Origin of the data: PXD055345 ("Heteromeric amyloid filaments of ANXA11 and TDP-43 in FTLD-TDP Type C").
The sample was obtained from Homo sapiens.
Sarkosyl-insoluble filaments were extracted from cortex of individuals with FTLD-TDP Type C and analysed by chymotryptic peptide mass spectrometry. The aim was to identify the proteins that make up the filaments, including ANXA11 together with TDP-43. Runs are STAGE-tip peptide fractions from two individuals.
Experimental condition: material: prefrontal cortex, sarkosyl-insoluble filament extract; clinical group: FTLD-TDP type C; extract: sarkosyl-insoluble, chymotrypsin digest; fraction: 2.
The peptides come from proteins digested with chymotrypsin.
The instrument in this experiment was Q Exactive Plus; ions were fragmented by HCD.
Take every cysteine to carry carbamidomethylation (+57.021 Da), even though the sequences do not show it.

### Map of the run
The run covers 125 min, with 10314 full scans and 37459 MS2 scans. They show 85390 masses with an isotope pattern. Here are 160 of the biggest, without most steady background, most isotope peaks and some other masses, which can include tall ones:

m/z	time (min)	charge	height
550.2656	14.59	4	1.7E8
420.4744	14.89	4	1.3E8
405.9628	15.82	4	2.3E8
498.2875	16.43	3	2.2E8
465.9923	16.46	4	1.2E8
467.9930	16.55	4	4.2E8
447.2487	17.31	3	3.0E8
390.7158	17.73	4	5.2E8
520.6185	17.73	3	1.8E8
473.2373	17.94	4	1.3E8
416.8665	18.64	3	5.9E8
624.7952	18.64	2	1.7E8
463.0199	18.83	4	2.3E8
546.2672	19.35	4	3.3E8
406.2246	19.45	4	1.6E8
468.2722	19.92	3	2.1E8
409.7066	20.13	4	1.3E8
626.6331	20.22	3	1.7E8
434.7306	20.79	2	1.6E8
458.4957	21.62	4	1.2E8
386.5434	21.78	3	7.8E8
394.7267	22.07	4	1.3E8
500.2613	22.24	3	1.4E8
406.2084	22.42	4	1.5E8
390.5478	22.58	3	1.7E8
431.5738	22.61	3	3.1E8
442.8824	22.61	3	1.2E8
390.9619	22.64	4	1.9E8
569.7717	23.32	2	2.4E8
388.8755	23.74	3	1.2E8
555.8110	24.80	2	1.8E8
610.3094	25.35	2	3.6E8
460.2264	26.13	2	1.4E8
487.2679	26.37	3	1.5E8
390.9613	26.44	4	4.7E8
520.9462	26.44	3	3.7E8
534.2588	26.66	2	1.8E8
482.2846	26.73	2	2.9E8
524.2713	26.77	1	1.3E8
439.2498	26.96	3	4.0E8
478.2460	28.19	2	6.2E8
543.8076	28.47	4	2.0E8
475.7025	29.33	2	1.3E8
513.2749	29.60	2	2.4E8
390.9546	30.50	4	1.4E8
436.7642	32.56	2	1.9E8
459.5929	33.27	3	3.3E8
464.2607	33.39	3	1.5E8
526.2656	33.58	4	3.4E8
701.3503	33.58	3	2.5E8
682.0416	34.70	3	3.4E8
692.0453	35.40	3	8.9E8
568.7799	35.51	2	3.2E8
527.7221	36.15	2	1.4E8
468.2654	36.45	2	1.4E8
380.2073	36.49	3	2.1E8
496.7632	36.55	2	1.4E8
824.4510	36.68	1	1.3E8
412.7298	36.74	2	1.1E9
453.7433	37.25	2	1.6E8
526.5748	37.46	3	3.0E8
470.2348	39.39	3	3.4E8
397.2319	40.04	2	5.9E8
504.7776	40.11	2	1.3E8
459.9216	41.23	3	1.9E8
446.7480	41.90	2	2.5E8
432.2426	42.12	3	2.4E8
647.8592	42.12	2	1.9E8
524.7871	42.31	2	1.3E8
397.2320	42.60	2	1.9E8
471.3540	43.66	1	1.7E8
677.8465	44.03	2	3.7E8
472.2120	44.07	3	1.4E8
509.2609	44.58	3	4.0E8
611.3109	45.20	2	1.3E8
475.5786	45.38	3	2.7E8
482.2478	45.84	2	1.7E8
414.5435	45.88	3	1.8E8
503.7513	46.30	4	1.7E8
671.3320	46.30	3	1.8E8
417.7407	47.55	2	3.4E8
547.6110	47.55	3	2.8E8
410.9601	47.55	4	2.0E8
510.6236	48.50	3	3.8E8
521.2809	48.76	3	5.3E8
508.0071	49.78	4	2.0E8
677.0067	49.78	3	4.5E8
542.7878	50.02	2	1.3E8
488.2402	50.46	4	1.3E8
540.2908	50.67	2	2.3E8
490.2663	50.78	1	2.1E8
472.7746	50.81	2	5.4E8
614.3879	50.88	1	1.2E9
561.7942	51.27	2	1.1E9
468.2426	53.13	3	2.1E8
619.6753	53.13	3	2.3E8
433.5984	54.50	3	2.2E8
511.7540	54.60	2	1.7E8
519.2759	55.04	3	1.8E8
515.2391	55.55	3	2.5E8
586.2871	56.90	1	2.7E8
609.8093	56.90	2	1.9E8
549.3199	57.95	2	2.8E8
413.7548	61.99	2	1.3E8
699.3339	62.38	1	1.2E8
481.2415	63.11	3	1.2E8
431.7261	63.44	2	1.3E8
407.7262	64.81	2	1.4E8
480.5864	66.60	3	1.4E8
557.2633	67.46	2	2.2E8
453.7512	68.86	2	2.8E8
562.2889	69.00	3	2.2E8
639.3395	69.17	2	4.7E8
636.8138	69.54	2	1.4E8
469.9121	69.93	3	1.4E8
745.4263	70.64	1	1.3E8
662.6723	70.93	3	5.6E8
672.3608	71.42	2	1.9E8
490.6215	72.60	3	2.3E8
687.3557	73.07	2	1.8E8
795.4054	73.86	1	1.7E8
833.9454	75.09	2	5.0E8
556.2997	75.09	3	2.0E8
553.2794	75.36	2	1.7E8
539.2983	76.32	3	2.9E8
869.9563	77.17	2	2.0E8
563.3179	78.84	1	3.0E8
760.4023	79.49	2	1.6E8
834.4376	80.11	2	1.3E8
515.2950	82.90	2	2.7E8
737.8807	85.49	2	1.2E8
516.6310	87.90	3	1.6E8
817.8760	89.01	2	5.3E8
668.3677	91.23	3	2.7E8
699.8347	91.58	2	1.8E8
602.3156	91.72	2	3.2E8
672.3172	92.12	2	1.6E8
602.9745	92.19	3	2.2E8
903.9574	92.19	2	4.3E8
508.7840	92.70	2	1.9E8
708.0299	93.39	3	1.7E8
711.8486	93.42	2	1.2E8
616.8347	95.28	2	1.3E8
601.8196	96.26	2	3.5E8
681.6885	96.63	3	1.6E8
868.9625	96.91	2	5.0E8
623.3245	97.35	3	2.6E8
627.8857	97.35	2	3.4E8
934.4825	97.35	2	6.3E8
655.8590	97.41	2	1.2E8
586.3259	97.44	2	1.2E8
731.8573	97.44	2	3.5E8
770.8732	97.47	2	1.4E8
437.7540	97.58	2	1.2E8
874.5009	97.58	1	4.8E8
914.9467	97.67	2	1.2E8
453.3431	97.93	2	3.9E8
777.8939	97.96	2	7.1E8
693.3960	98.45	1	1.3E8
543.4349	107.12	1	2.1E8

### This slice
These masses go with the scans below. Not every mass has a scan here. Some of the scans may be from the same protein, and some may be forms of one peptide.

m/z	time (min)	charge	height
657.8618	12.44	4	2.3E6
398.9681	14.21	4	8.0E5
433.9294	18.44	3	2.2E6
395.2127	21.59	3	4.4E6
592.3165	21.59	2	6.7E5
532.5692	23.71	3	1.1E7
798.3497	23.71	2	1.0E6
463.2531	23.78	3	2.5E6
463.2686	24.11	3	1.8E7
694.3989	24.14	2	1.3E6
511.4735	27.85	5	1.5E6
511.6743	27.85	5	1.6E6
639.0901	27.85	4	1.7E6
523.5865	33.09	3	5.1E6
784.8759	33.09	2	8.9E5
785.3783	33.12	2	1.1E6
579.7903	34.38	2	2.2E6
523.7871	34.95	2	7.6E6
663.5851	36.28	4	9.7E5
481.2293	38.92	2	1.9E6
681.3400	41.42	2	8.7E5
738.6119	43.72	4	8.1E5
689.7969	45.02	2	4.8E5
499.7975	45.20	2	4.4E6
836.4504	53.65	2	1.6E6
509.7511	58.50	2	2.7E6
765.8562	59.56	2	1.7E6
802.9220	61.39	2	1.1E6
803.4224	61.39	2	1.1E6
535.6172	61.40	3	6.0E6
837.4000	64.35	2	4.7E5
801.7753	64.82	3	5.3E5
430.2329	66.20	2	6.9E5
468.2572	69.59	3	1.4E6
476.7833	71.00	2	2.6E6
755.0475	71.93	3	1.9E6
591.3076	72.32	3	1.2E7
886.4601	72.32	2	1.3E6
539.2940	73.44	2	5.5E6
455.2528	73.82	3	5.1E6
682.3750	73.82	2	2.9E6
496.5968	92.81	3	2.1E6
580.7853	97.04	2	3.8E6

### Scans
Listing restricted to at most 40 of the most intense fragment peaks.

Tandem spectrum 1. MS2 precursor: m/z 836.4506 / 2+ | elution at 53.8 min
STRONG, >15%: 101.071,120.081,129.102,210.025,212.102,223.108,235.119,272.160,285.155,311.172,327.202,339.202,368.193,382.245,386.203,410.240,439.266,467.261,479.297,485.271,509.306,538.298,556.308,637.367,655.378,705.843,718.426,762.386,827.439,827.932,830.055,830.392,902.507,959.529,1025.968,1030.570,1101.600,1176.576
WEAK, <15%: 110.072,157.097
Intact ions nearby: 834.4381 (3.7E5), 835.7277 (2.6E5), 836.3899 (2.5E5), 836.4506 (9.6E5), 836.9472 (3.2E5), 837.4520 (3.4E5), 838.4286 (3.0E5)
Assignments: a1 at 101.071; Imm-H at 110.072; int. KEQ-H2O at 368.193; y3 at 382.245; int. KEQ at 386.203; y4 at 479.297; b15-NH3++ at 705.843; y7 at 718.426; b16-NH3++ at 762.386; p-H2O++ at 827.439; p-NH3++ at 827.932; y9 at 902.507; y10 at 959.529; y11 at 1030.570; y12 at 1101.600
First choice: QGKEQAAGPSPAAPHLL
Chance of being right: 0.90
Protein: F-box only protein 41 (FBXO41, Q8TF61)

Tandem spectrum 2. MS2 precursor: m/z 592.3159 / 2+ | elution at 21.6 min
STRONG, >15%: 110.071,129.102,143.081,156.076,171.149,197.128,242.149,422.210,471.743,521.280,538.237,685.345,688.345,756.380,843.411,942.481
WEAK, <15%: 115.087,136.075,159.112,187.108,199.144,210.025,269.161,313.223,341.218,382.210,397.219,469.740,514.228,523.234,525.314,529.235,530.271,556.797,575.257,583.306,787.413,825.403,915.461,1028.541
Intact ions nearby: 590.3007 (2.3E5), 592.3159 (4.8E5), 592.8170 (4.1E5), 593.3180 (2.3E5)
Assignments: Imm-H at 110.071; a2 at 115.087; b2 at 143.081; y1 at 156.076; int. VS-CO at 159.112; int. VV-CO at 171.149; int. VS at 187.108; int. VV at 199.144; b3 at 242.149; y2 at 269.161; a4 at 313.223; b4 at 341.218; y3 at 397.219; y7++ at 422.210; y8++ at 471.743; y9++ at 521.280; y4 at 525.314; int. CKQL at 530.271; y10++ at 556.797; p-H2O++ at 583.306; y5 at 685.345; y6 at 756.380; b8 at 787.413; y7-H2O at 825.403; y7 at 843.411; b9 at 915.461; y8 at 942.481
First choice: AAVVSACKQLH
Chance of being right: 0.99
Protein: DNA-dependent protein kinase catalytic subunit (PRKDC, P78527)

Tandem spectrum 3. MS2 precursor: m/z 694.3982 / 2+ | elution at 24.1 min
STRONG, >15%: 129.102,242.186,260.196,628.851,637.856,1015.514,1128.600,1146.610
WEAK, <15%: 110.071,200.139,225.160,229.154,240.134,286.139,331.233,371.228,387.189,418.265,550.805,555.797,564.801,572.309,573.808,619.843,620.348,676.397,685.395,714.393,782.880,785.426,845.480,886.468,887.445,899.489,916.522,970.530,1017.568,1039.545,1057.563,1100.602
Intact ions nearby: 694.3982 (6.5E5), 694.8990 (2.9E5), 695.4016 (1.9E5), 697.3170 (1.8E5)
Assignments: int. AK at 200.139; b2-NH3 at 225.160; b2 at 242.186; y2 at 260.196; y3 at 331.233; b3 at 371.228; y4 at 418.265; b11-H2O++ at 555.797; b11++ at 564.801; y11++ at 573.808; b12-H2O++ at 619.843; b12-H2O++ iso1 at 620.348; b12++ at 628.851; y12++ at 637.856; p-H2O++ at 685.395; y8 at 845.480; b8 at 899.489; y9 at 916.522; b9 at 970.530; y10 at 1017.568; b10-H2O at 1039.545; b10 at 1057.563; a11 at 1100.602; b11 at 1128.600; y11 at 1146.610
First choice: LKETAAREASAKL
Chance of being right: 0.99
Protein: F-box only protein 41 (FBXO41, Q8TF61)

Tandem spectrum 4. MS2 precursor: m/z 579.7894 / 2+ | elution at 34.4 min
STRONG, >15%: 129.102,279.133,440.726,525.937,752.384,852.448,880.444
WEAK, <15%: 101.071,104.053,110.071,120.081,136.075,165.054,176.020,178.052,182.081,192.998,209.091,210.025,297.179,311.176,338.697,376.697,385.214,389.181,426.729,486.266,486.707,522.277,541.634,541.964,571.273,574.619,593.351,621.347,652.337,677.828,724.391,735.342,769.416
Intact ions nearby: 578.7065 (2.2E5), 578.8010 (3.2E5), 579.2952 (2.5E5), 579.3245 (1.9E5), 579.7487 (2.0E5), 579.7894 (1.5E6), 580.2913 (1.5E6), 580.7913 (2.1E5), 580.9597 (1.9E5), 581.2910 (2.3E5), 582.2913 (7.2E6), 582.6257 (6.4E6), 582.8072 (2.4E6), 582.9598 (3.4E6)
Assignments: Imm-Q at 101.071; Imm-M at 104.053; Imm-H at 110.071; Imm-Y at 136.075; y1 at 182.081; y2 at 279.133; b5++ at 311.176; b6++ at 376.697; b3 at 385.214; y3-H2O at 389.181; b7++ at 440.726; b4 at 522.277; p-NH3++ at 571.273; a5 at 593.351; b5 at 621.347; a6 at 724.391; b6 at 752.384; a7 at 852.448; b7 at 880.444
First choice: IDRHVMQPY
Chance of being right: 0.99
Protein: DNA-dependent protein kinase catalytic subunit (PRKDC, P78527)

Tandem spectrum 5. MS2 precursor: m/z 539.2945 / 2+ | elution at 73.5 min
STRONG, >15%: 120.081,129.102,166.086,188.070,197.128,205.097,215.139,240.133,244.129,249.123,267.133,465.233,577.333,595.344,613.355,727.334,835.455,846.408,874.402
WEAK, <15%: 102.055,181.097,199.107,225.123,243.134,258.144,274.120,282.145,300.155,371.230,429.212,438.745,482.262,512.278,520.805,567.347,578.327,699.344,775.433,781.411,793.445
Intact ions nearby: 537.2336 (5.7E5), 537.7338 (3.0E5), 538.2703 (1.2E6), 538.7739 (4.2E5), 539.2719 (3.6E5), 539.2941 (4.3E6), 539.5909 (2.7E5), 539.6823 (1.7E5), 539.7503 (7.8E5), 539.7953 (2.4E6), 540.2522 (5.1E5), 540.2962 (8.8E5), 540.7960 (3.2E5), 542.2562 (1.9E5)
Assignments: a1 at 102.055; Imm-F at 120.081; y1 at 166.086; int. PT-H2O at 181.097; int. PT at 199.107; a2 at 215.139; b2-H2O at 225.123; int. EK-H2O at 240.133; b2 at 243.134; y2-H2O at 249.123; int. EK at 258.144; y2 at 267.133; int. PTT-H2O at 282.145; int. PTT at 300.155; int. IEK at 371.230; y4 at 465.233; b4-H2O at 482.262; b5-H2O at 595.344; b5 at 613.355; b7-H2O at 793.445; y7 at 835.455
First choice: EIEKIPTTF
Chance of being right: 0.99
Protein: Apolipoprotein D (APOD, P05090)

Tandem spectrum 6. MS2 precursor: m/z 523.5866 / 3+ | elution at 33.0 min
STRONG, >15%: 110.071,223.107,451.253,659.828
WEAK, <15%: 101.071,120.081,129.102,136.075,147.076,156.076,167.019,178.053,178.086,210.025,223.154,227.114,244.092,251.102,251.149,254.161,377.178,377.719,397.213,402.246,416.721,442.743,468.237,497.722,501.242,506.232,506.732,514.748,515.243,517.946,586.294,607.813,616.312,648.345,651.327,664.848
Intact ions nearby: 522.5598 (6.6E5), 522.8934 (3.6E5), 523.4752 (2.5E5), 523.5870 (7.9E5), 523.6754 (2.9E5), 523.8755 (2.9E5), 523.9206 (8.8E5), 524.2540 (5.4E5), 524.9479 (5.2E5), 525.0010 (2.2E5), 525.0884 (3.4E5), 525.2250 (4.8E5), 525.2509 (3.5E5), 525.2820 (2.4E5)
Assignments: Imm-Q at 101.071; Imm-F at 120.081; Imm-Y at 136.075; a2 at 223.107; int. QD at 244.092; b2 at 251.102; int. PR at 254.161; y8-NH3++ at 442.743; y8++ at 451.253; y11++ at 616.312; y6 at 648.345; y12++ at 659.828
First choice: SYSSQDPRPATGRF
Chance of being right: 0.90
Protein: DNA-dependent protein kinase catalytic subunit (PRKDC, P78527)

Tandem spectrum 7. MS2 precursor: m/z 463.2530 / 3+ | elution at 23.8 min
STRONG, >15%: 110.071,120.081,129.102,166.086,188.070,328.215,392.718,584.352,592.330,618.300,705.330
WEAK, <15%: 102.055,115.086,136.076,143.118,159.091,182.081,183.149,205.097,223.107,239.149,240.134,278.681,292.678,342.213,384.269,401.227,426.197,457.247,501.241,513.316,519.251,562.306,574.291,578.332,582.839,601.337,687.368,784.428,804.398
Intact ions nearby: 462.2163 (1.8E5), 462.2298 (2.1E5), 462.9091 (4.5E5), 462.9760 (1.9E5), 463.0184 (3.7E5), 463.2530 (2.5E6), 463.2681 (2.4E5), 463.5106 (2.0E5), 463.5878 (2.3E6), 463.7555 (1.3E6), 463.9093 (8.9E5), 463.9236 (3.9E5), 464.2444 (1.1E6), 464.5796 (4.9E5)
Assignments: Imm-E at 102.055; b2-NH3++ at 120.081; Imm-W at 159.091; y1 at 205.097; b2-NH3 at 239.149; b5++ at 292.678; b6++ at 342.213; b3 at 384.269; p-H2O+++ at 457.247; b4 at 513.316; b5 at 584.352; b11++ at 592.330; y5 at 618.300; y6 at 705.330; y7 at 804.398
First choice: VRKEAVSARGEW
Chance of being right: 0.99
Protein: MMS19 nucleotide excision repair protein homolog (MMS19, Q96T76)

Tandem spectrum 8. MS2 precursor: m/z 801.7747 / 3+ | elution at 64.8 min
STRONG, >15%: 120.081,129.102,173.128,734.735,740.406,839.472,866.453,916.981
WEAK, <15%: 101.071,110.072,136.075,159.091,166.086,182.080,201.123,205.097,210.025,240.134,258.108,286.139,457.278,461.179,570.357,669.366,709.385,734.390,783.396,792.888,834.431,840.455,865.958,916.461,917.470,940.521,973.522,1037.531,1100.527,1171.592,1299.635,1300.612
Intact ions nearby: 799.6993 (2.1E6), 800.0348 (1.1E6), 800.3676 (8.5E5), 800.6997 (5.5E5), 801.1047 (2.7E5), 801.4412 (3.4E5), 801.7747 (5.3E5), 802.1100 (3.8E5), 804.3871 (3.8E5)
Assignments: Imm-Q at 101.071; Imm-F at 120.081; y1 at 166.086; a2 at 173.128; b2 at 201.123; b4 at 457.278; b5 at 570.357; y6 at 709.385; b13-NH3++ at 740.406; y15++ at 865.958; y15++ iso1 at 866.453
First choice: SIKQITPQQQEKSPVNTKSLF via the M+2 peak
Chance of being right: 0.60
Next best: SIKQITPQ(+0.98)QQEKSPVNTKSLF via the M+1 peak - 0.10; SIKQITPQQQ(+0.98)EKSPVNTKSLF via the M+1 peak - 0.10; SIKQITPQQ(+0.98)QEKSPVNTKSLF via the M+1 peak - 0.10
Protein: DNA-dependent protein kinase catalytic subunit (PRKDC, P78527)

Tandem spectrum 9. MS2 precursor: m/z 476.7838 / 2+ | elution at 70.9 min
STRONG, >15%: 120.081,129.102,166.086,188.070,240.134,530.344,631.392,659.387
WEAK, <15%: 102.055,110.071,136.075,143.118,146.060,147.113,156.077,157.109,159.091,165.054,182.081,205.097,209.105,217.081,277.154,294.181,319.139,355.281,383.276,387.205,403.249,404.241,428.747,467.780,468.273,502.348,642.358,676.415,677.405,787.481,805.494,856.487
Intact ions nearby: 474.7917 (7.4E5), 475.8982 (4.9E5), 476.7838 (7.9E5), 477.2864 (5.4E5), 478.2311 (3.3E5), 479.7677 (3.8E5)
Assignments: Imm-E at 102.055; Imm-F at 120.081; y1 at 166.086; y2-NH3 at 277.154; y2 at 294.181; a3 at 355.281; b3 at 383.276; p-H2O++ at 467.780; p-NH3++ at 468.273; a4 at 502.348; b4 at 530.344; a5 at 631.392; b5-NH3 at 642.358; b5 at 659.387; b6 at 787.481
First choice: RLIFEKF
Chance of being right: 0.99
Protein: DNA-dependent protein kinase catalytic subunit (PRKDC, P78527)

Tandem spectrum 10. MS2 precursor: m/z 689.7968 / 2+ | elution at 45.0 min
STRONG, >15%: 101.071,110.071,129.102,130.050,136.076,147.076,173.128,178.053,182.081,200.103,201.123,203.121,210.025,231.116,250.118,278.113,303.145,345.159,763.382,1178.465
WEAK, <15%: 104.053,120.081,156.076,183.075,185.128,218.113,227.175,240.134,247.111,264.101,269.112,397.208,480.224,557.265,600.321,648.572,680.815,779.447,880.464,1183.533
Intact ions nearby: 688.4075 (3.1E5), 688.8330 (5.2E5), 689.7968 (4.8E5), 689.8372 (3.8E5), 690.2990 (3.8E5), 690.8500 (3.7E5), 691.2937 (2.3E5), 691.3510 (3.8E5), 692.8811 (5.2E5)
Assignments: Imm-M at 104.053; Imm-Y at 136.076; a2 at 173.128; y1 at 182.081; b2 at 201.123; y2 at 269.112; y3 at 397.208; y10 at 1178.465
First choice: TVTSSDEMMKSY
Chance of being right: 0.90
Protein: DNA-dependent protein kinase catalytic subunit (PRKDC, P78527)

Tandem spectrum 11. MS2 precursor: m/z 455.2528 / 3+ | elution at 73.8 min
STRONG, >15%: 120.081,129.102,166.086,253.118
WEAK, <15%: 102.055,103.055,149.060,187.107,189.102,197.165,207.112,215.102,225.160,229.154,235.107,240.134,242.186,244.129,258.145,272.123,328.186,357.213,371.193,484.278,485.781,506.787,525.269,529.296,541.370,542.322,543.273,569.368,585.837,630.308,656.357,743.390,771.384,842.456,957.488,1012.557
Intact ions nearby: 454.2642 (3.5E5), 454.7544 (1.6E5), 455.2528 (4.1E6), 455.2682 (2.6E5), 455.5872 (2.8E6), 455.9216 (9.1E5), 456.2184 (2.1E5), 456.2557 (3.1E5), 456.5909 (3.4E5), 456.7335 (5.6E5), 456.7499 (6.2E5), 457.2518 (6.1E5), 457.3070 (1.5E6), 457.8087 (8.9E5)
Assignments: Imm-E at 102.055; Imm-F at 120.081; y1 at 166.086; int. VS at 187.107; int. DV at 215.102; b2-NH3 at 225.160; y2-H2O at 235.107; int. KE-H2O at 240.134; b2 at 242.186; int. KD at 244.129; y2 at 253.118; int. KE at 258.145; int. DVL at 328.186; b3 at 357.213; b9++ at 506.787; a5 at 541.370; b5 at 569.368; b9 at 1012.557
First choice: LKDVLKEEGVSF
Chance of being right: 0.95
Protein: DNA-dependent protein kinase catalytic subunit (PRKDC, P78527)

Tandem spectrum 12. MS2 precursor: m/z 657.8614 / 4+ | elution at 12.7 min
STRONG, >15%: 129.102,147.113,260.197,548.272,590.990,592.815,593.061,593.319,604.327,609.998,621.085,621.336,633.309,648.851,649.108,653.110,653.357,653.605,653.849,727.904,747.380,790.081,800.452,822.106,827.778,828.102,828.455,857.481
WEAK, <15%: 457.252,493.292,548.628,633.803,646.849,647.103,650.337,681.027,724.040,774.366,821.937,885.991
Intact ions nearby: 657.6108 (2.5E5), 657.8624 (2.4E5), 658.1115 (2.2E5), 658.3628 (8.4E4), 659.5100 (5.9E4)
Assignments: none made
First choice: unidentified

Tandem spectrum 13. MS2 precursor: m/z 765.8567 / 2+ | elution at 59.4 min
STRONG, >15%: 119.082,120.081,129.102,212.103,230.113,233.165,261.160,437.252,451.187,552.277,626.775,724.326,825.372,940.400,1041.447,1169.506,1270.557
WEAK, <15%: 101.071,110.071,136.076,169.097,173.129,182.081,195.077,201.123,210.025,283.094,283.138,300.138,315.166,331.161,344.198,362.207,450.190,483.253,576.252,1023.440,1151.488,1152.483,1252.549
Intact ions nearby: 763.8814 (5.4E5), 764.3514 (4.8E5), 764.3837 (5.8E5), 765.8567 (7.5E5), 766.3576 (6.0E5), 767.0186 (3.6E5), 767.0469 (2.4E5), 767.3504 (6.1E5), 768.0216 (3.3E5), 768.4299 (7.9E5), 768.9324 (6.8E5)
Assignments: Imm-Q at 101.071; Imm-F at 120.081; Imm-Y at 136.076; y1 at 182.081; int. TQ-H2O at 212.103; int. TQ at 230.113; a2 at 233.165; b2 at 261.160; int. TQT at 331.161; b3-H2O at 344.198; b3 at 362.207; y3 at 437.252; y4 at 552.277; y10-H2O++ at 576.252; y11-H2O++ at 626.775; y6 at 724.326; y7 at 825.372; y8 at 940.400; y9-H2O at 1023.440; y9 at 1041.447; y10-H2O at 1151.488; y10-NH3 at 1152.483; y10 at 1169.506; y11-H2O at 1252.549; y11 at 1270.557
First choice: FLTQTDTGDDRVY
Chance of being right: 0.99
Protein: DNA-dependent protein kinase catalytic subunit (PRKDC, P78527)

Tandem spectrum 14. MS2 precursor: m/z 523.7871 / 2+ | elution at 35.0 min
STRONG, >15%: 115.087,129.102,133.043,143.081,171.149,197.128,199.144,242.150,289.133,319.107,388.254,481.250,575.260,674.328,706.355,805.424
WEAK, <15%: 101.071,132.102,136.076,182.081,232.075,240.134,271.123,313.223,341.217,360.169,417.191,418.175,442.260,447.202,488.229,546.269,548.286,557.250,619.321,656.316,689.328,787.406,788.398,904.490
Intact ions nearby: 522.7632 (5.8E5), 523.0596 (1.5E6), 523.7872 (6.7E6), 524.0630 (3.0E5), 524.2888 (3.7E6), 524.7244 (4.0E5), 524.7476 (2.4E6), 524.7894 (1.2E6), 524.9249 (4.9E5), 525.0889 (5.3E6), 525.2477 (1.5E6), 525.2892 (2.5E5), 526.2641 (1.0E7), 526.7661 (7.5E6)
Compared with scan 2, the neutral mass is about 137.06 Da lighter. Recurring here: scan 2's b2, b3, b4 and b8. Moved by the same mass: scan 2's y2 to 132.102 (y1 here), y4 to 388.254 (y3 here), y5 to 548.286 (y4 here), y6 to 619.321 (y5 here), y7 to 706.355 (y6 here).
Assignments: Imm-Q at 101.071; a2 at 115.087; y1 at 132.102; Imm-C(cam) at 133.043; b2 at 143.081; int. VV-CO at 171.149; int. VV at 199.144; int. AC at 232.075; b3 at 242.150; int. CK at 289.133; a4 at 313.223; int. SAC at 319.107; b4 at 341.217; int. ACK at 360.169; y3 at 388.254; int. CKQ at 417.191; int. VSAC at 418.175; int. SACK at 447.202; int. ACKQ at 488.229; y4 at 548.286; y5 at 619.321; y6-NH3 at 689.328; y6 at 706.355; b8 at 787.406; y7-NH3 at 788.398; y7 at 805.424; y8 at 904.490
First choice: AAVVSACKQL
Chance of being right: 0.99
Protein: DNA-dependent protein kinase catalytic subunit (PRKDC, P78527)

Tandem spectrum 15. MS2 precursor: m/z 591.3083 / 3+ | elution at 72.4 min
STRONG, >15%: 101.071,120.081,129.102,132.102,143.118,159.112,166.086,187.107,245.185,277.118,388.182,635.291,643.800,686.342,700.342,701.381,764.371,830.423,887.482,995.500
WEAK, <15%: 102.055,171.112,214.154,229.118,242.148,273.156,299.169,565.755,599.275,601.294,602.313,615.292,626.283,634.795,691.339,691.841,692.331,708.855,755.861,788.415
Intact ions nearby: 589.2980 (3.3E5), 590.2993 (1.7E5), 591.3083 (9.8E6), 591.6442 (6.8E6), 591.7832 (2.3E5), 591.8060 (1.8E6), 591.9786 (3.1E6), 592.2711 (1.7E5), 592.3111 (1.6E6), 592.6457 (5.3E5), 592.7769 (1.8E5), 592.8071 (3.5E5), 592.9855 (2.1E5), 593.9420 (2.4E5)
Assignments: Imm-Q at 101.071; y1 at 132.102; int. GI-CO at 143.118; int. SV-CO at 159.112; int. GI at 171.112; int. SV at 187.107; int. IQ-CO at 214.154; int. IQ at 242.148; y2 at 245.185; b3 at 273.156; int. GIQ at 299.169; b4 at 388.182; b11++ at 565.755; b6 at 599.275; b12++ at 615.292; b13-H2O++ at 634.795; b13-NH3++ at 635.291; b13++ at 643.800; b14-H2O++ at 691.339; b14-H2O++ iso1 at 691.841; b14++ at 700.342; b15-NH3++ at 755.861; b15++ at 764.371
First choice: SGKDPNSKDNSVGIQLL
Chance of being right: 0.99
Protein: DNA-dependent protein kinase catalytic subunit (PRKDC, P78527)

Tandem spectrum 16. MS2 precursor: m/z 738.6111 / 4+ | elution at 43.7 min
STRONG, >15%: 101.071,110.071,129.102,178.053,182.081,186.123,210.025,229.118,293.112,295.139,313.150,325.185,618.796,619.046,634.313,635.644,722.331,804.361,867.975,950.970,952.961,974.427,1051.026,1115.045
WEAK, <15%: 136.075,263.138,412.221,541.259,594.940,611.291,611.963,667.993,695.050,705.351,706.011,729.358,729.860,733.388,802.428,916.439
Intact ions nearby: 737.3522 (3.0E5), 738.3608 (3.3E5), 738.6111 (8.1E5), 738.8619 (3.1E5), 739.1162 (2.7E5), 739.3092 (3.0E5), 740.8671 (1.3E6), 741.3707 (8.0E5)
Assignments: Imm-Q at 101.071; Imm-H at 110.071; Imm-Y at 136.075; y1 at 182.081; y2-H2O at 293.112; int. QPS-H2O at 295.139; int. QPS at 313.150; int. PVQ at 325.185; int. PSQVE at 541.259; b18+++ at 611.963; b19+++ at 635.644; b20+++ at 667.993; y6 at 722.331; b19++ at 952.961; b21++ at 1051.026; b22++ at 1115.045
First choice: VRKAQADSSTPTPHNADGAPVQPSQVEY via the M+1 peak
Chance of being right: 0.60
Protein: Splicing factor, suppressor of white-apricot homolog (SFSWAP, Q12872), if the peptide is right

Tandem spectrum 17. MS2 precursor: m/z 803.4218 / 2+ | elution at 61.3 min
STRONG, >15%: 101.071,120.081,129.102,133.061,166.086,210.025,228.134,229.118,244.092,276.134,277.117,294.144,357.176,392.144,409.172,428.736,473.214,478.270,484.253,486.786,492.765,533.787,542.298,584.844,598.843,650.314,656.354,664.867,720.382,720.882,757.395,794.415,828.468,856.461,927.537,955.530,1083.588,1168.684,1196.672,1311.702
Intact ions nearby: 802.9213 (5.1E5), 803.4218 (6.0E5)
Assignments: Imm-Q at 101.071; Imm-F at 120.081; y1 at 166.086; int. VQ at 228.134; int. EV at 229.118; int. DQ at 244.092; y2-H2O at 276.134; y2-NH3 at 277.117; y2 at 294.144; int. QEV at 357.176; y3-NH3 at 392.144; y3 at 409.172; b7++ at 428.736; b8++ at 478.270; b9-NH3++ at 533.787; b9++ at 542.298; b10++ at 598.843; y5 at 650.314; b11++ at 656.354; b12++ at 720.382; b12++ iso1 at 720.882; b6 at 757.395; p-NH3++ at 794.415; a7 at 828.468; b7 at 856.461; a8 at 927.537; b8 at 955.530; b9 at 1083.588; a10 at 1168.684; b10 at 1196.672; b11 at 1311.702
First choice: SRKQQEVVQIDQF via the M+1 peak
Chance of being right: 0.99
Protein: F-box only protein 41 (FBXO41, Q8TF61)

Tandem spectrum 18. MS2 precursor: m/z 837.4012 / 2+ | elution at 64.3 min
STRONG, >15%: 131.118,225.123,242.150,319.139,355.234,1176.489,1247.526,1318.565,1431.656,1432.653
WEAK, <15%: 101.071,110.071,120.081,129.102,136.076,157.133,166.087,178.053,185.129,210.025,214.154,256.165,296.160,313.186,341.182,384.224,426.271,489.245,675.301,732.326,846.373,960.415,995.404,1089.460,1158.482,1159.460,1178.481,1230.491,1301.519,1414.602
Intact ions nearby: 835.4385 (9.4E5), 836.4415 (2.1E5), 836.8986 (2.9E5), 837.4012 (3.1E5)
Assignments: Imm-Q at 101.071; Imm-H at 110.071; Imm-Y at 136.076; int. LA-CO at 157.133; int. LA at 185.129; a2 at 214.154; b2-NH3 at 225.123; b2 at 242.150; int. LAA at 256.165; int. QLA at 313.186; y2 at 319.139; b3 at 355.234; int. QLAA at 384.224; b4 at 426.271; y4 at 489.245; y7 at 732.326; y8 at 846.373; y9 at 960.415; y10 at 1089.460; y11-H2O at 1158.482; y11-NH3 at 1159.460; y11 at 1176.489; y12-NH3 at 1230.491; y12 at 1247.526; y13 at 1318.565; y14 at 1431.656; y14 iso1 at 1432.653
First choice: LQLAASENNGGEGIHY via the M+1 peak
Chance of being right: 0.99
Protein: DNA-dependent protein kinase catalytic subunit (PRKDC, P78527)

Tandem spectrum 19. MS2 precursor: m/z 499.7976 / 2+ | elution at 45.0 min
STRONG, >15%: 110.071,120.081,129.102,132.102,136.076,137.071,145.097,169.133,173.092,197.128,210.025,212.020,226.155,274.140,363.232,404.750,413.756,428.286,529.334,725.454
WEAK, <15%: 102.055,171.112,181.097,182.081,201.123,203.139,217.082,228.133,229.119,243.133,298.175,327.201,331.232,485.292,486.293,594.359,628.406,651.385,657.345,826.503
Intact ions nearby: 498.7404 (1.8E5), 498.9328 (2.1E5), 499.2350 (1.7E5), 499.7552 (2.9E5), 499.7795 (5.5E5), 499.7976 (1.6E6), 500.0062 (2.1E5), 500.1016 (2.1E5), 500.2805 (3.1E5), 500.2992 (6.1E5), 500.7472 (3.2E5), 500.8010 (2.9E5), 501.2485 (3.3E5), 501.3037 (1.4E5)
Assignments: y1 at 132.102; a2 at 145.097; int. PV-CO at 169.133; b2 at 173.092; int. PV at 197.128; int. VT at 201.123; y2 at 203.139; int. PK at 226.155; b3 at 274.140; int. TPV at 298.175; int. TPK at 327.201; y3 at 331.232; y7++ at 363.232; y8-H2O++ at 404.750; y8++ at 413.756; y4 at 428.286; y5 at 529.334; int. PVTPKA at 594.359; y6 at 628.406; y7 at 725.454; y8 at 826.503
First choice: TATPVTPKAL
Chance of being right: 0.99
Protein: F-box only protein 41 (FBXO41, Q8TF61)

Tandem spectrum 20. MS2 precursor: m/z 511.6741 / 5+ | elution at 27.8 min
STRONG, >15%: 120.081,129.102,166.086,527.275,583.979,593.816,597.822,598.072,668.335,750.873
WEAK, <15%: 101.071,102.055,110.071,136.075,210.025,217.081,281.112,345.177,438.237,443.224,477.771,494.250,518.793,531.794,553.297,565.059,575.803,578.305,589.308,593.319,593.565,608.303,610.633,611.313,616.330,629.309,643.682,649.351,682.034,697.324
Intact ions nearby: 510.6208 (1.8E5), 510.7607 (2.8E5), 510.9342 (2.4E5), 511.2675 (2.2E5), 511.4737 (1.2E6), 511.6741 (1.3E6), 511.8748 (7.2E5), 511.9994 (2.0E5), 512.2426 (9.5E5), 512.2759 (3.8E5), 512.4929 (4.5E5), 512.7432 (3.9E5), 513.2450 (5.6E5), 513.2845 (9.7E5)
Assignments: Imm-Q at 101.071; Imm-E at 102.055; Imm-F at 120.081; y1 at 166.086; int. SE at 217.081; y2 at 281.112; b3 at 345.177; int. KQAD at 443.224; b9++ at 477.771; b10-NH3++ at 518.793; b16+++ at 583.979; y5 at 608.303; b17+++ at 616.330; y11-NH3++ at 629.309; b18+++ at 649.351; int. PERGQE at 697.324; y13++ at 750.873
First choice: KSEPGKQAKVPERGQEPVKQADF via the M+1 peak
Chance of being right: 0.90
Protein: CRACD-like protein (CRACDL, Q6NV74)

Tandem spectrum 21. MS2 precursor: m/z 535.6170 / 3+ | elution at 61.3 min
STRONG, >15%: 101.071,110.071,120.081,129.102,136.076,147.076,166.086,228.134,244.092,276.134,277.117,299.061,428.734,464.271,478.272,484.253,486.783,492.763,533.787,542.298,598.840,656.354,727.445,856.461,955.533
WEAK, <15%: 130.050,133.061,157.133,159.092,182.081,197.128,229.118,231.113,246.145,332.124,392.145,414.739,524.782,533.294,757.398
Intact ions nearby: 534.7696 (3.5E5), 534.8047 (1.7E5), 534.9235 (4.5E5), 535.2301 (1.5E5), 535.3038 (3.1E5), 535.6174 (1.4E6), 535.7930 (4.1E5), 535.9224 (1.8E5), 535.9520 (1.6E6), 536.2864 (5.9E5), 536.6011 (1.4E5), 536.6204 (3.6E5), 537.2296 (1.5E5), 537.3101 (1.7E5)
Assignments: Imm-Q at 101.071; Imm-F at 120.081; y1 at 166.086; int. VQ at 228.134; int. EV at 229.118; int. DQ at 244.092; y2-H2O at 276.134; y2-NH3 at 277.117; y3-NH3 at 392.145; b7++ at 428.734; b8++ at 478.272; b9-H2O++ at 533.294; b9-NH3++ at 533.787; b9++ at 542.298; b10++ at 598.840; b11++ at 656.354; b6 at 757.398; b7 at 856.461; b8 at 955.533
First choice: SRKQQEVVQIDQF
Chance of being right: 0.99
Protein: F-box only protein 41 (FBXO41, Q8TF61)

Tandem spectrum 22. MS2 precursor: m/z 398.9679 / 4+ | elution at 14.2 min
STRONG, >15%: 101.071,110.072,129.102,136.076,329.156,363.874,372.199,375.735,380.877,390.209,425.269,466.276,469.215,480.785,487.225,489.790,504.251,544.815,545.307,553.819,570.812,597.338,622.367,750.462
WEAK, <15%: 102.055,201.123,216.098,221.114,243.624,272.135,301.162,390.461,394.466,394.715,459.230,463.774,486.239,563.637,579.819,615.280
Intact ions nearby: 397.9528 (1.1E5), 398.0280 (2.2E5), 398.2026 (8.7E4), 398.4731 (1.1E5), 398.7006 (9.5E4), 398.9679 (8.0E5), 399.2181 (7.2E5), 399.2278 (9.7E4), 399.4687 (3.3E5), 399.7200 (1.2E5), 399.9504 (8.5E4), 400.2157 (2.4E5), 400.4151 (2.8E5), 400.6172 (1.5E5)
Assignments: Imm-Q at 101.071; Imm-E at 102.055; Imm-Y at 136.076; int. SQ at 216.098; b2 at 272.135; a3 at 301.162; b3 at 329.156; y6++ at 375.735; p-H2O++++ at 394.466; p-NH3++++ at 394.715; y7++ at 425.269; a5 at 459.230; y3 at 466.276; b5-H2O at 469.215; y8-H2O++ at 480.785; b5 at 487.225; y8++ at 489.790; y9-H2O++ at 544.815; y9-NH3++ at 545.307; y9++ at 553.819; y10++ at 597.338; b6 at 615.280; y5 at 622.367; y6 at 750.462
First choice: RDGASQEVKGVKRY
Chance of being right: 0.99
Protein: CRACD-like protein (CRACDL, Q6NV74)

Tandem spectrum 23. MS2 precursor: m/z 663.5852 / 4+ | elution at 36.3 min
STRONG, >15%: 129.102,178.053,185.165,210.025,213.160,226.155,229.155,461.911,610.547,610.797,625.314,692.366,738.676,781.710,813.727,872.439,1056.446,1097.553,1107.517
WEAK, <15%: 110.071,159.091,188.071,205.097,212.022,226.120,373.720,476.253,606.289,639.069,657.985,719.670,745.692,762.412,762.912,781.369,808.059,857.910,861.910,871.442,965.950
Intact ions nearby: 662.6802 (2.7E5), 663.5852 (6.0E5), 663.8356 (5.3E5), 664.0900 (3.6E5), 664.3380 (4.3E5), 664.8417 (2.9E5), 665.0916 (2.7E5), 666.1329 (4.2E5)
Assignments: Imm-H at 110.071; Imm-W at 159.091; a2 at 185.165; y1 at 205.097; b2 at 213.160; y6++ at 373.720; y12+++ at 461.911; y22++++ at 610.547; y22++++ iso1 at 610.797; y12++ at 692.366; y19+++ at 719.670; y20+++ at 738.676; y22+++ at 813.727; y15++ at 857.910; y17++ at 965.950; y20++ at 1107.517
First choice: VLPKGPESESEDHRASGEVRTGKW
Chance of being right: 0.90
Protein: DNA-dependent protein kinase catalytic subunit (PRKDC, P78527)

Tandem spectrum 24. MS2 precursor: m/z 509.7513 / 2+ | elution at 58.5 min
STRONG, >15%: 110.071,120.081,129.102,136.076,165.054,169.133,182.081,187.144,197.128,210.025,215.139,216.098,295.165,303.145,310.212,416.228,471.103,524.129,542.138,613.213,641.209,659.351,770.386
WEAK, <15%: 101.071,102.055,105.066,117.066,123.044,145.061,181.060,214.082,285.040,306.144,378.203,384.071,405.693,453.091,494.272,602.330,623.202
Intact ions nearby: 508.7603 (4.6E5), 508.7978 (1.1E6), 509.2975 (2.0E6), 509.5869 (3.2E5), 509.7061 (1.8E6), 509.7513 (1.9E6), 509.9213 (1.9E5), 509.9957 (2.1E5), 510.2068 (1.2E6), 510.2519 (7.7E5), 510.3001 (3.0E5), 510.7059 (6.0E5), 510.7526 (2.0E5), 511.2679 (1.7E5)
Assignments: Imm-Q at 101.071; Imm-H at 110.071; a2 at 117.066; Imm-F at 120.081; b2 at 145.061; b3-H2O at 214.082; y2 at 303.145; y3 at 416.228; y5 at 602.330; y6 at 659.351; y7-NH3 at 770.386
First choice: GSSQGSVIHF
Chance of being right: 0.99
Protein: DNA-dependent protein kinase catalytic subunit (PRKDC, P78527)

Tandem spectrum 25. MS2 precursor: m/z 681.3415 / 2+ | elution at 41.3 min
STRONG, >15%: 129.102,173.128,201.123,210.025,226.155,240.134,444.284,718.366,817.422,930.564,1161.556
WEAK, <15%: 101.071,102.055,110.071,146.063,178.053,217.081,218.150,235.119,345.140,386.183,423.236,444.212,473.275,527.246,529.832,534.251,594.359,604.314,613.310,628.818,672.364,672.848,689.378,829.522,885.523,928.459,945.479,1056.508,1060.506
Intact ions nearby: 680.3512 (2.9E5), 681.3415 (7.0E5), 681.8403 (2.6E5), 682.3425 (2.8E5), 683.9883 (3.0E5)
Assignments: Imm-Q at 101.071; a2 at 173.128; b2 at 201.123; int. TD at 217.081; int. PK at 226.155; int. TDQ at 345.140; int. CPK at 386.183; int. VTDQ at 444.212; y4 at 444.284; b5-H2O at 527.246; y5 at 604.314; b11++ at 628.818; y7 at 817.422; y8-NH3 at 928.459; y8 at 945.479; y9 at 1060.506; y10 at 1161.556
First choice: TVTDQVNCPKLS
Chance of being right: 0.99
Protein: Apolipoprotein D (APOD, P05090)

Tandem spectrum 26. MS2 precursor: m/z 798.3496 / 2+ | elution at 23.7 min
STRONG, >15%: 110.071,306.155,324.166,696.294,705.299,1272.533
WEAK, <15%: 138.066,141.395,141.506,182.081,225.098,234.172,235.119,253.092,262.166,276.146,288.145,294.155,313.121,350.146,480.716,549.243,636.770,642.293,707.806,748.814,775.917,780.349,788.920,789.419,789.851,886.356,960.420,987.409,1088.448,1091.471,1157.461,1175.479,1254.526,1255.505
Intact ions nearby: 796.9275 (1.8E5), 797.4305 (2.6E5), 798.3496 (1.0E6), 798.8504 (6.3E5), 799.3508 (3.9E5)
Assignments: Imm-H at 110.071; y1 at 182.081; int. SH at 225.098; int. HP at 235.119; b3-H2O at 306.155; y2 at 313.121; b3 at 324.166; y10++ at 636.770; b11++ at 642.293; y11-H2O++ at 696.294; y11++ at 705.299; b12++ at 707.806; y12++ at 748.814; y6 at 886.356; y7 at 987.409; y8 at 1088.448; y9-H2O at 1157.461; y9 at 1175.479; y10-H2O at 1254.526; y10-NH3 at 1255.505; y10 at 1272.533
First choice: VSHPSTTCREQMY
Chance of being right: 0.99
Protein: DNA-dependent protein kinase catalytic subunit (PRKDC, P78527)

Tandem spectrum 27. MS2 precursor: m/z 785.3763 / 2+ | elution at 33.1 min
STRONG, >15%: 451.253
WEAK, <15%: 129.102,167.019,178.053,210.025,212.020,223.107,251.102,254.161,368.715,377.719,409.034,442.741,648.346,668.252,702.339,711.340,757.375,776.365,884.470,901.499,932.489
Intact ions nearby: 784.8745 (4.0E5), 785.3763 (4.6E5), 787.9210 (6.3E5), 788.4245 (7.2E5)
Assignments: a2 at 223.107; b2 at 251.102; int. PR at 254.161; y8-NH3++ at 442.741; y8++ at 451.253; y6 at 648.346; b6 at 668.252; b13++ at 702.339; p-NH3++ at 776.365; y8-NH3 at 884.470; y8 at 901.499
First choice: SYSSQDPRPATGRF via the M+1 peak
Chance of being right: 0.90
Protein: DNA-dependent protein kinase catalytic subunit (PRKDC, P78527)

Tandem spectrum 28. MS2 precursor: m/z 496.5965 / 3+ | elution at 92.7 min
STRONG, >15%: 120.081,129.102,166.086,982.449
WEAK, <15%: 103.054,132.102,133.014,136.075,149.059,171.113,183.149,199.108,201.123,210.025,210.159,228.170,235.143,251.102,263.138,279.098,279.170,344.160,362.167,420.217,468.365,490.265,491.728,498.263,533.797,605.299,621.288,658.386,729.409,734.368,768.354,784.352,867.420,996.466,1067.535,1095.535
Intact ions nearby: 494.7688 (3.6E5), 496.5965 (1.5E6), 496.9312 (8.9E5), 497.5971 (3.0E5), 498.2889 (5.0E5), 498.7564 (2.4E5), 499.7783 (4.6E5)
Assignments: Imm-F at 120.081; Imm-Y at 136.075; y1 at 166.086; int. PT-CO at 171.113; int. PT at 199.108; b2-H2O at 210.159; b2 at 228.170; int. YV-CO at 235.143; int. DY-CO at 251.102; int. YV at 263.138; int. DY at 279.098; y2 at 279.170; int. PTYK at 490.265; b8++ at 498.263; int. PTYKDY at 768.354
First choice: KVPTYKDYVDLF
Chance of being right: 0.90
Protein: DNA-dependent protein kinase catalytic subunit (PRKDC, P78527)

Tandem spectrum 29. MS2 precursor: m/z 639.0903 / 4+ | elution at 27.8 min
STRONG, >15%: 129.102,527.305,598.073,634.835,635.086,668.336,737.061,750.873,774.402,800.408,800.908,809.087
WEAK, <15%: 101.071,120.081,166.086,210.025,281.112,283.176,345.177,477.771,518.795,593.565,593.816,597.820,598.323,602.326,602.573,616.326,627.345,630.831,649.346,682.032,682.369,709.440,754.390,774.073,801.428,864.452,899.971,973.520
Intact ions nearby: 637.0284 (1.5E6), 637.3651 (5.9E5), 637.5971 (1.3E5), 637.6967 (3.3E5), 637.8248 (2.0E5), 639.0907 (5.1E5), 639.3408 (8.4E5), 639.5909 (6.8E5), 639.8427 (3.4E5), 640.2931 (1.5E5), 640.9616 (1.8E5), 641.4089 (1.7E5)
Assignments: Imm-Q at 101.071; Imm-F at 120.081; y1 at 166.086; y2 at 281.112; int. PGK at 283.176; b3 at 345.177; b9++ at 477.771; b10-NH3++ at 518.795; b10++ at 527.305; b17+++ at 616.326; b6 at 627.345; p-NH3++++ at 634.835; p-NH3++++ iso1 at 635.086; b18+++ at 649.346; y20+++ at 737.061; y13++ at 750.873; y14++ at 800.408; y14++ iso1 at 800.908; y22+++ at 809.087; y15++ at 864.452; y16++ at 899.971; b18++ at 973.520
First choice: KSEPGKQAKVPERGQEPVKQADF
Chance of being right: 0.99
Protein: CRACD-like protein (CRACDL, Q6NV74)

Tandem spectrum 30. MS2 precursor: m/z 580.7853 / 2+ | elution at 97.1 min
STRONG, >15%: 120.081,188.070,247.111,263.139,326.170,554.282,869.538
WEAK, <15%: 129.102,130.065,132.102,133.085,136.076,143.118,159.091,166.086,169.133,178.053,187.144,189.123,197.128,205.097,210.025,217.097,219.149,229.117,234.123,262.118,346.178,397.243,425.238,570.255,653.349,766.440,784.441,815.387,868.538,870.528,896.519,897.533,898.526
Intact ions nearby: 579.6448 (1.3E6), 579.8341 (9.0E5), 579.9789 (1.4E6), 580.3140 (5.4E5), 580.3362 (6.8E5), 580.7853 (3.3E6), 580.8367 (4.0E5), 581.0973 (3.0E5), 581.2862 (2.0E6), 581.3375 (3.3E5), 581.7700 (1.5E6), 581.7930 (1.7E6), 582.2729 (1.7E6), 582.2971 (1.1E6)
Assignments: Imm-F at 120.081; a2 at 234.123; y2 at 247.111; b2 at 262.118; int. PVE at 326.170; y3 at 346.178; int. PVEV at 425.238; int. PVEVE at 554.282; b5-NH3 at 570.255; int. PVEVEV at 653.349; b7 at 815.387
First choice: NFPVEVEVPM
Chance of being right: 0.50
Protein: DNA-dependent protein kinase catalytic subunit (PRKDC, P78527), if the peptide is right

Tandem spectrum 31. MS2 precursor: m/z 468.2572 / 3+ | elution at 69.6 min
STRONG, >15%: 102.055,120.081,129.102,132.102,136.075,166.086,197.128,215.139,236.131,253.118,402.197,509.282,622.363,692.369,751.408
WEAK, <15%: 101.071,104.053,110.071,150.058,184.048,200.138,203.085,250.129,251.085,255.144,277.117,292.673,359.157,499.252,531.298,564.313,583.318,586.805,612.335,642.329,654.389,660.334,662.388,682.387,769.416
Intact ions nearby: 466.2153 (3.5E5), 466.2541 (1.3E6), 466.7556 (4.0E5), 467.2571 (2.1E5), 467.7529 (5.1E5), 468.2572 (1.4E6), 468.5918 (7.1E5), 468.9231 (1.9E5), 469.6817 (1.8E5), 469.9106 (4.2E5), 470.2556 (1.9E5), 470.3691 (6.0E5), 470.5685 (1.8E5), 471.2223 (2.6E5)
Assignments: Imm-E at 102.055; Imm-M at 104.053; y1 at 132.102; b2 at 200.138; b5++ at 250.129; b4 at 402.197; b5 at 499.252; b11++ at 586.805; b6 at 612.335; y6 at 662.388
First choice: AKDSPLETKMAVL
Chance of being right: 0.99
Protein: DNA-dependent protein kinase catalytic subunit (PRKDC, P78527)

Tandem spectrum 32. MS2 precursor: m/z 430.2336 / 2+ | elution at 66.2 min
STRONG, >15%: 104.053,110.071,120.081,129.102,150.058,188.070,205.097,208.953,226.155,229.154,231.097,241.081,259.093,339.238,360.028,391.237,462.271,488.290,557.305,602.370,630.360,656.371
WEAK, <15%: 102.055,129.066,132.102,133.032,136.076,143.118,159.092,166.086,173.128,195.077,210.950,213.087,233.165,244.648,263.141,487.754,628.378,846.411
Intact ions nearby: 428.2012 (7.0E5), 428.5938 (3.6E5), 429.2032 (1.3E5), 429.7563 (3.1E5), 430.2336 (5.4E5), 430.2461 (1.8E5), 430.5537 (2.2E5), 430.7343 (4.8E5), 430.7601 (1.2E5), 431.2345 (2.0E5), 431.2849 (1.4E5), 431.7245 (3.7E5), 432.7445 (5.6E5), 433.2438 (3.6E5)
Assignments: a1 at 102.055; Imm-M at 104.053; y1 at 150.058; a2 at 231.097; b2-H2O at 241.081; y4++ at 244.648; b2 at 259.093; y2 at 263.141; int. IPK at 339.238; y3 at 391.237; y4 at 488.290
First choice: EEIPKLM
Chance of being right: 0.90

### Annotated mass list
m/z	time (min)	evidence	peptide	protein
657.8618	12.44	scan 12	not assigned	-
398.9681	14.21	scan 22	RDGASQEVKGVKRY	CRACDL
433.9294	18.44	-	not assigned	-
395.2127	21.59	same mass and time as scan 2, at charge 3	AAVVSACKQLH	PRKDC
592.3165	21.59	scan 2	AAVVSACKQLH	PRKDC
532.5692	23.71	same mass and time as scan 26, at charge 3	VSHPSTTCREQMY	PRKDC
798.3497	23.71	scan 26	VSHPSTTCREQMY	PRKDC
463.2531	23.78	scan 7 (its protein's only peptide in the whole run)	VRKEAVSARGEW	MMS19 (rests on one peptide)
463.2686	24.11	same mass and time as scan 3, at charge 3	LKETAAREASAKL	FBXO41
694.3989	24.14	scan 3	LKETAAREASAKL	FBXO41
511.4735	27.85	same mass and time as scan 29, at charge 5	KSEPGKQAKVPERGQEPVKQADF	CRACDL
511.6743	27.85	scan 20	KSEPGKQAKVPERGQEPVKQADF via the M+1 peak	CRACDL
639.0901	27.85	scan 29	KSEPGKQAKVPERGQEPVKQADF	CRACDL
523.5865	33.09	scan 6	SYSSQDPRPATGRF	PRKDC
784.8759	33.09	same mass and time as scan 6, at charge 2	SYSSQDPRPATGRF	PRKDC
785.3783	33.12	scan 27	SYSSQDPRPATGRF via the M+1 peak	PRKDC
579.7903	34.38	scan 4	IDRHVMQPY	PRKDC
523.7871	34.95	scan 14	AAVVSACKQL	PRKDC
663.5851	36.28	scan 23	VLPKGPESESEDHRASGEVRTGKW	PRKDC
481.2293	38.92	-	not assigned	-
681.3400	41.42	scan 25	TVTDQVNCPKLS	APOD
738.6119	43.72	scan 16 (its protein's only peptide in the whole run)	VRKAQADSSTPTPHNADGAPVQPSQVEY via the M+1 peak (uncertain)	SFSWAP, if the peptide is right (rests on one peptide)
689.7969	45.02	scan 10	TVTSSDEMMKSY	PRKDC
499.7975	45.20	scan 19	TATPVTPKAL	FBXO41
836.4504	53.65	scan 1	QGKEQAAGPSPAAPHLL	FBXO41
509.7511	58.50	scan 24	GSSQGSVIHF	PRKDC
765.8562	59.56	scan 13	FLTQTDTGDDRVY	PRKDC
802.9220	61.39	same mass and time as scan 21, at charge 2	SRKQQEVVQIDQF	FBXO41
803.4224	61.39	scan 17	SRKQQEVVQIDQF via the M+1 peak	FBXO41
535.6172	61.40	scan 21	SRKQQEVVQIDQF	FBXO41
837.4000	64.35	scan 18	LQLAASENNGGEGIHY via the M+1 peak	PRKDC
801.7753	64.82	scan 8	SIKQITPQQQEKSPVNTKSLF via the M+2 peak (uncertain)	PRKDC
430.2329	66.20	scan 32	EEIPKLM	-
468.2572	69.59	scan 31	AKDSPLETKMAVL	PRKDC
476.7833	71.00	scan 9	RLIFEKF	PRKDC
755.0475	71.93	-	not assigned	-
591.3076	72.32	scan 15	SGKDPNSKDNSVGIQLL	PRKDC
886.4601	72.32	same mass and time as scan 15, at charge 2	SGKDPNSKDNSVGIQLL	PRKDC
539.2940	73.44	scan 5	EIEKIPTTF	APOD
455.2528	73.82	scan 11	LKDVLKEEGVSF	PRKDC
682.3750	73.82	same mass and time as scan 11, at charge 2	LKDVLKEEGVSF	PRKDC
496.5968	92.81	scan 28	KVPTYKDYVDLF	PRKDC
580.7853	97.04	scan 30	NFPVEVEVPM (only a guess)	PRKDC, if the peptide is right

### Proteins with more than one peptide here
- Scans 1, 3, 17, 19 and 21: 4 peptides of F-box only protein 41 (FBXO41, Q8TF61). These scans cover residues 90-106, 298-323 and 803-812 of its 875 residues.
- Scans 2, 4, 6, 8, 9, 10, 11, 13, 14, 15, 18, 23, 24, 26, 27, 28 and 31: 16 peptides of DNA-dependent protein kinase catalytic subunit (PRKDC, P78527). These scans cover residues 396-408, 496-531, 780-788, 872-883, 1040-1060, 1208-1219, 1449-1459, 1544-1553, 1634-1646, 2053-2066, 2169-2184, 2254-2277 and 2462-2474 of its 4128 residues. Scan 30 may belong here too.
- Scans 5 and 25: 2 peptides of Apolipoprotein D (APOD, P05090). These scans cover residues 48-56 and 178-189 of its 189 residues.
- Scans 20, 22 and 29: 2 peptides of CRACD-like protein (CRACDL, Q6NV74). These scans cover residues 696-709 and 854-876 of its 962 residues.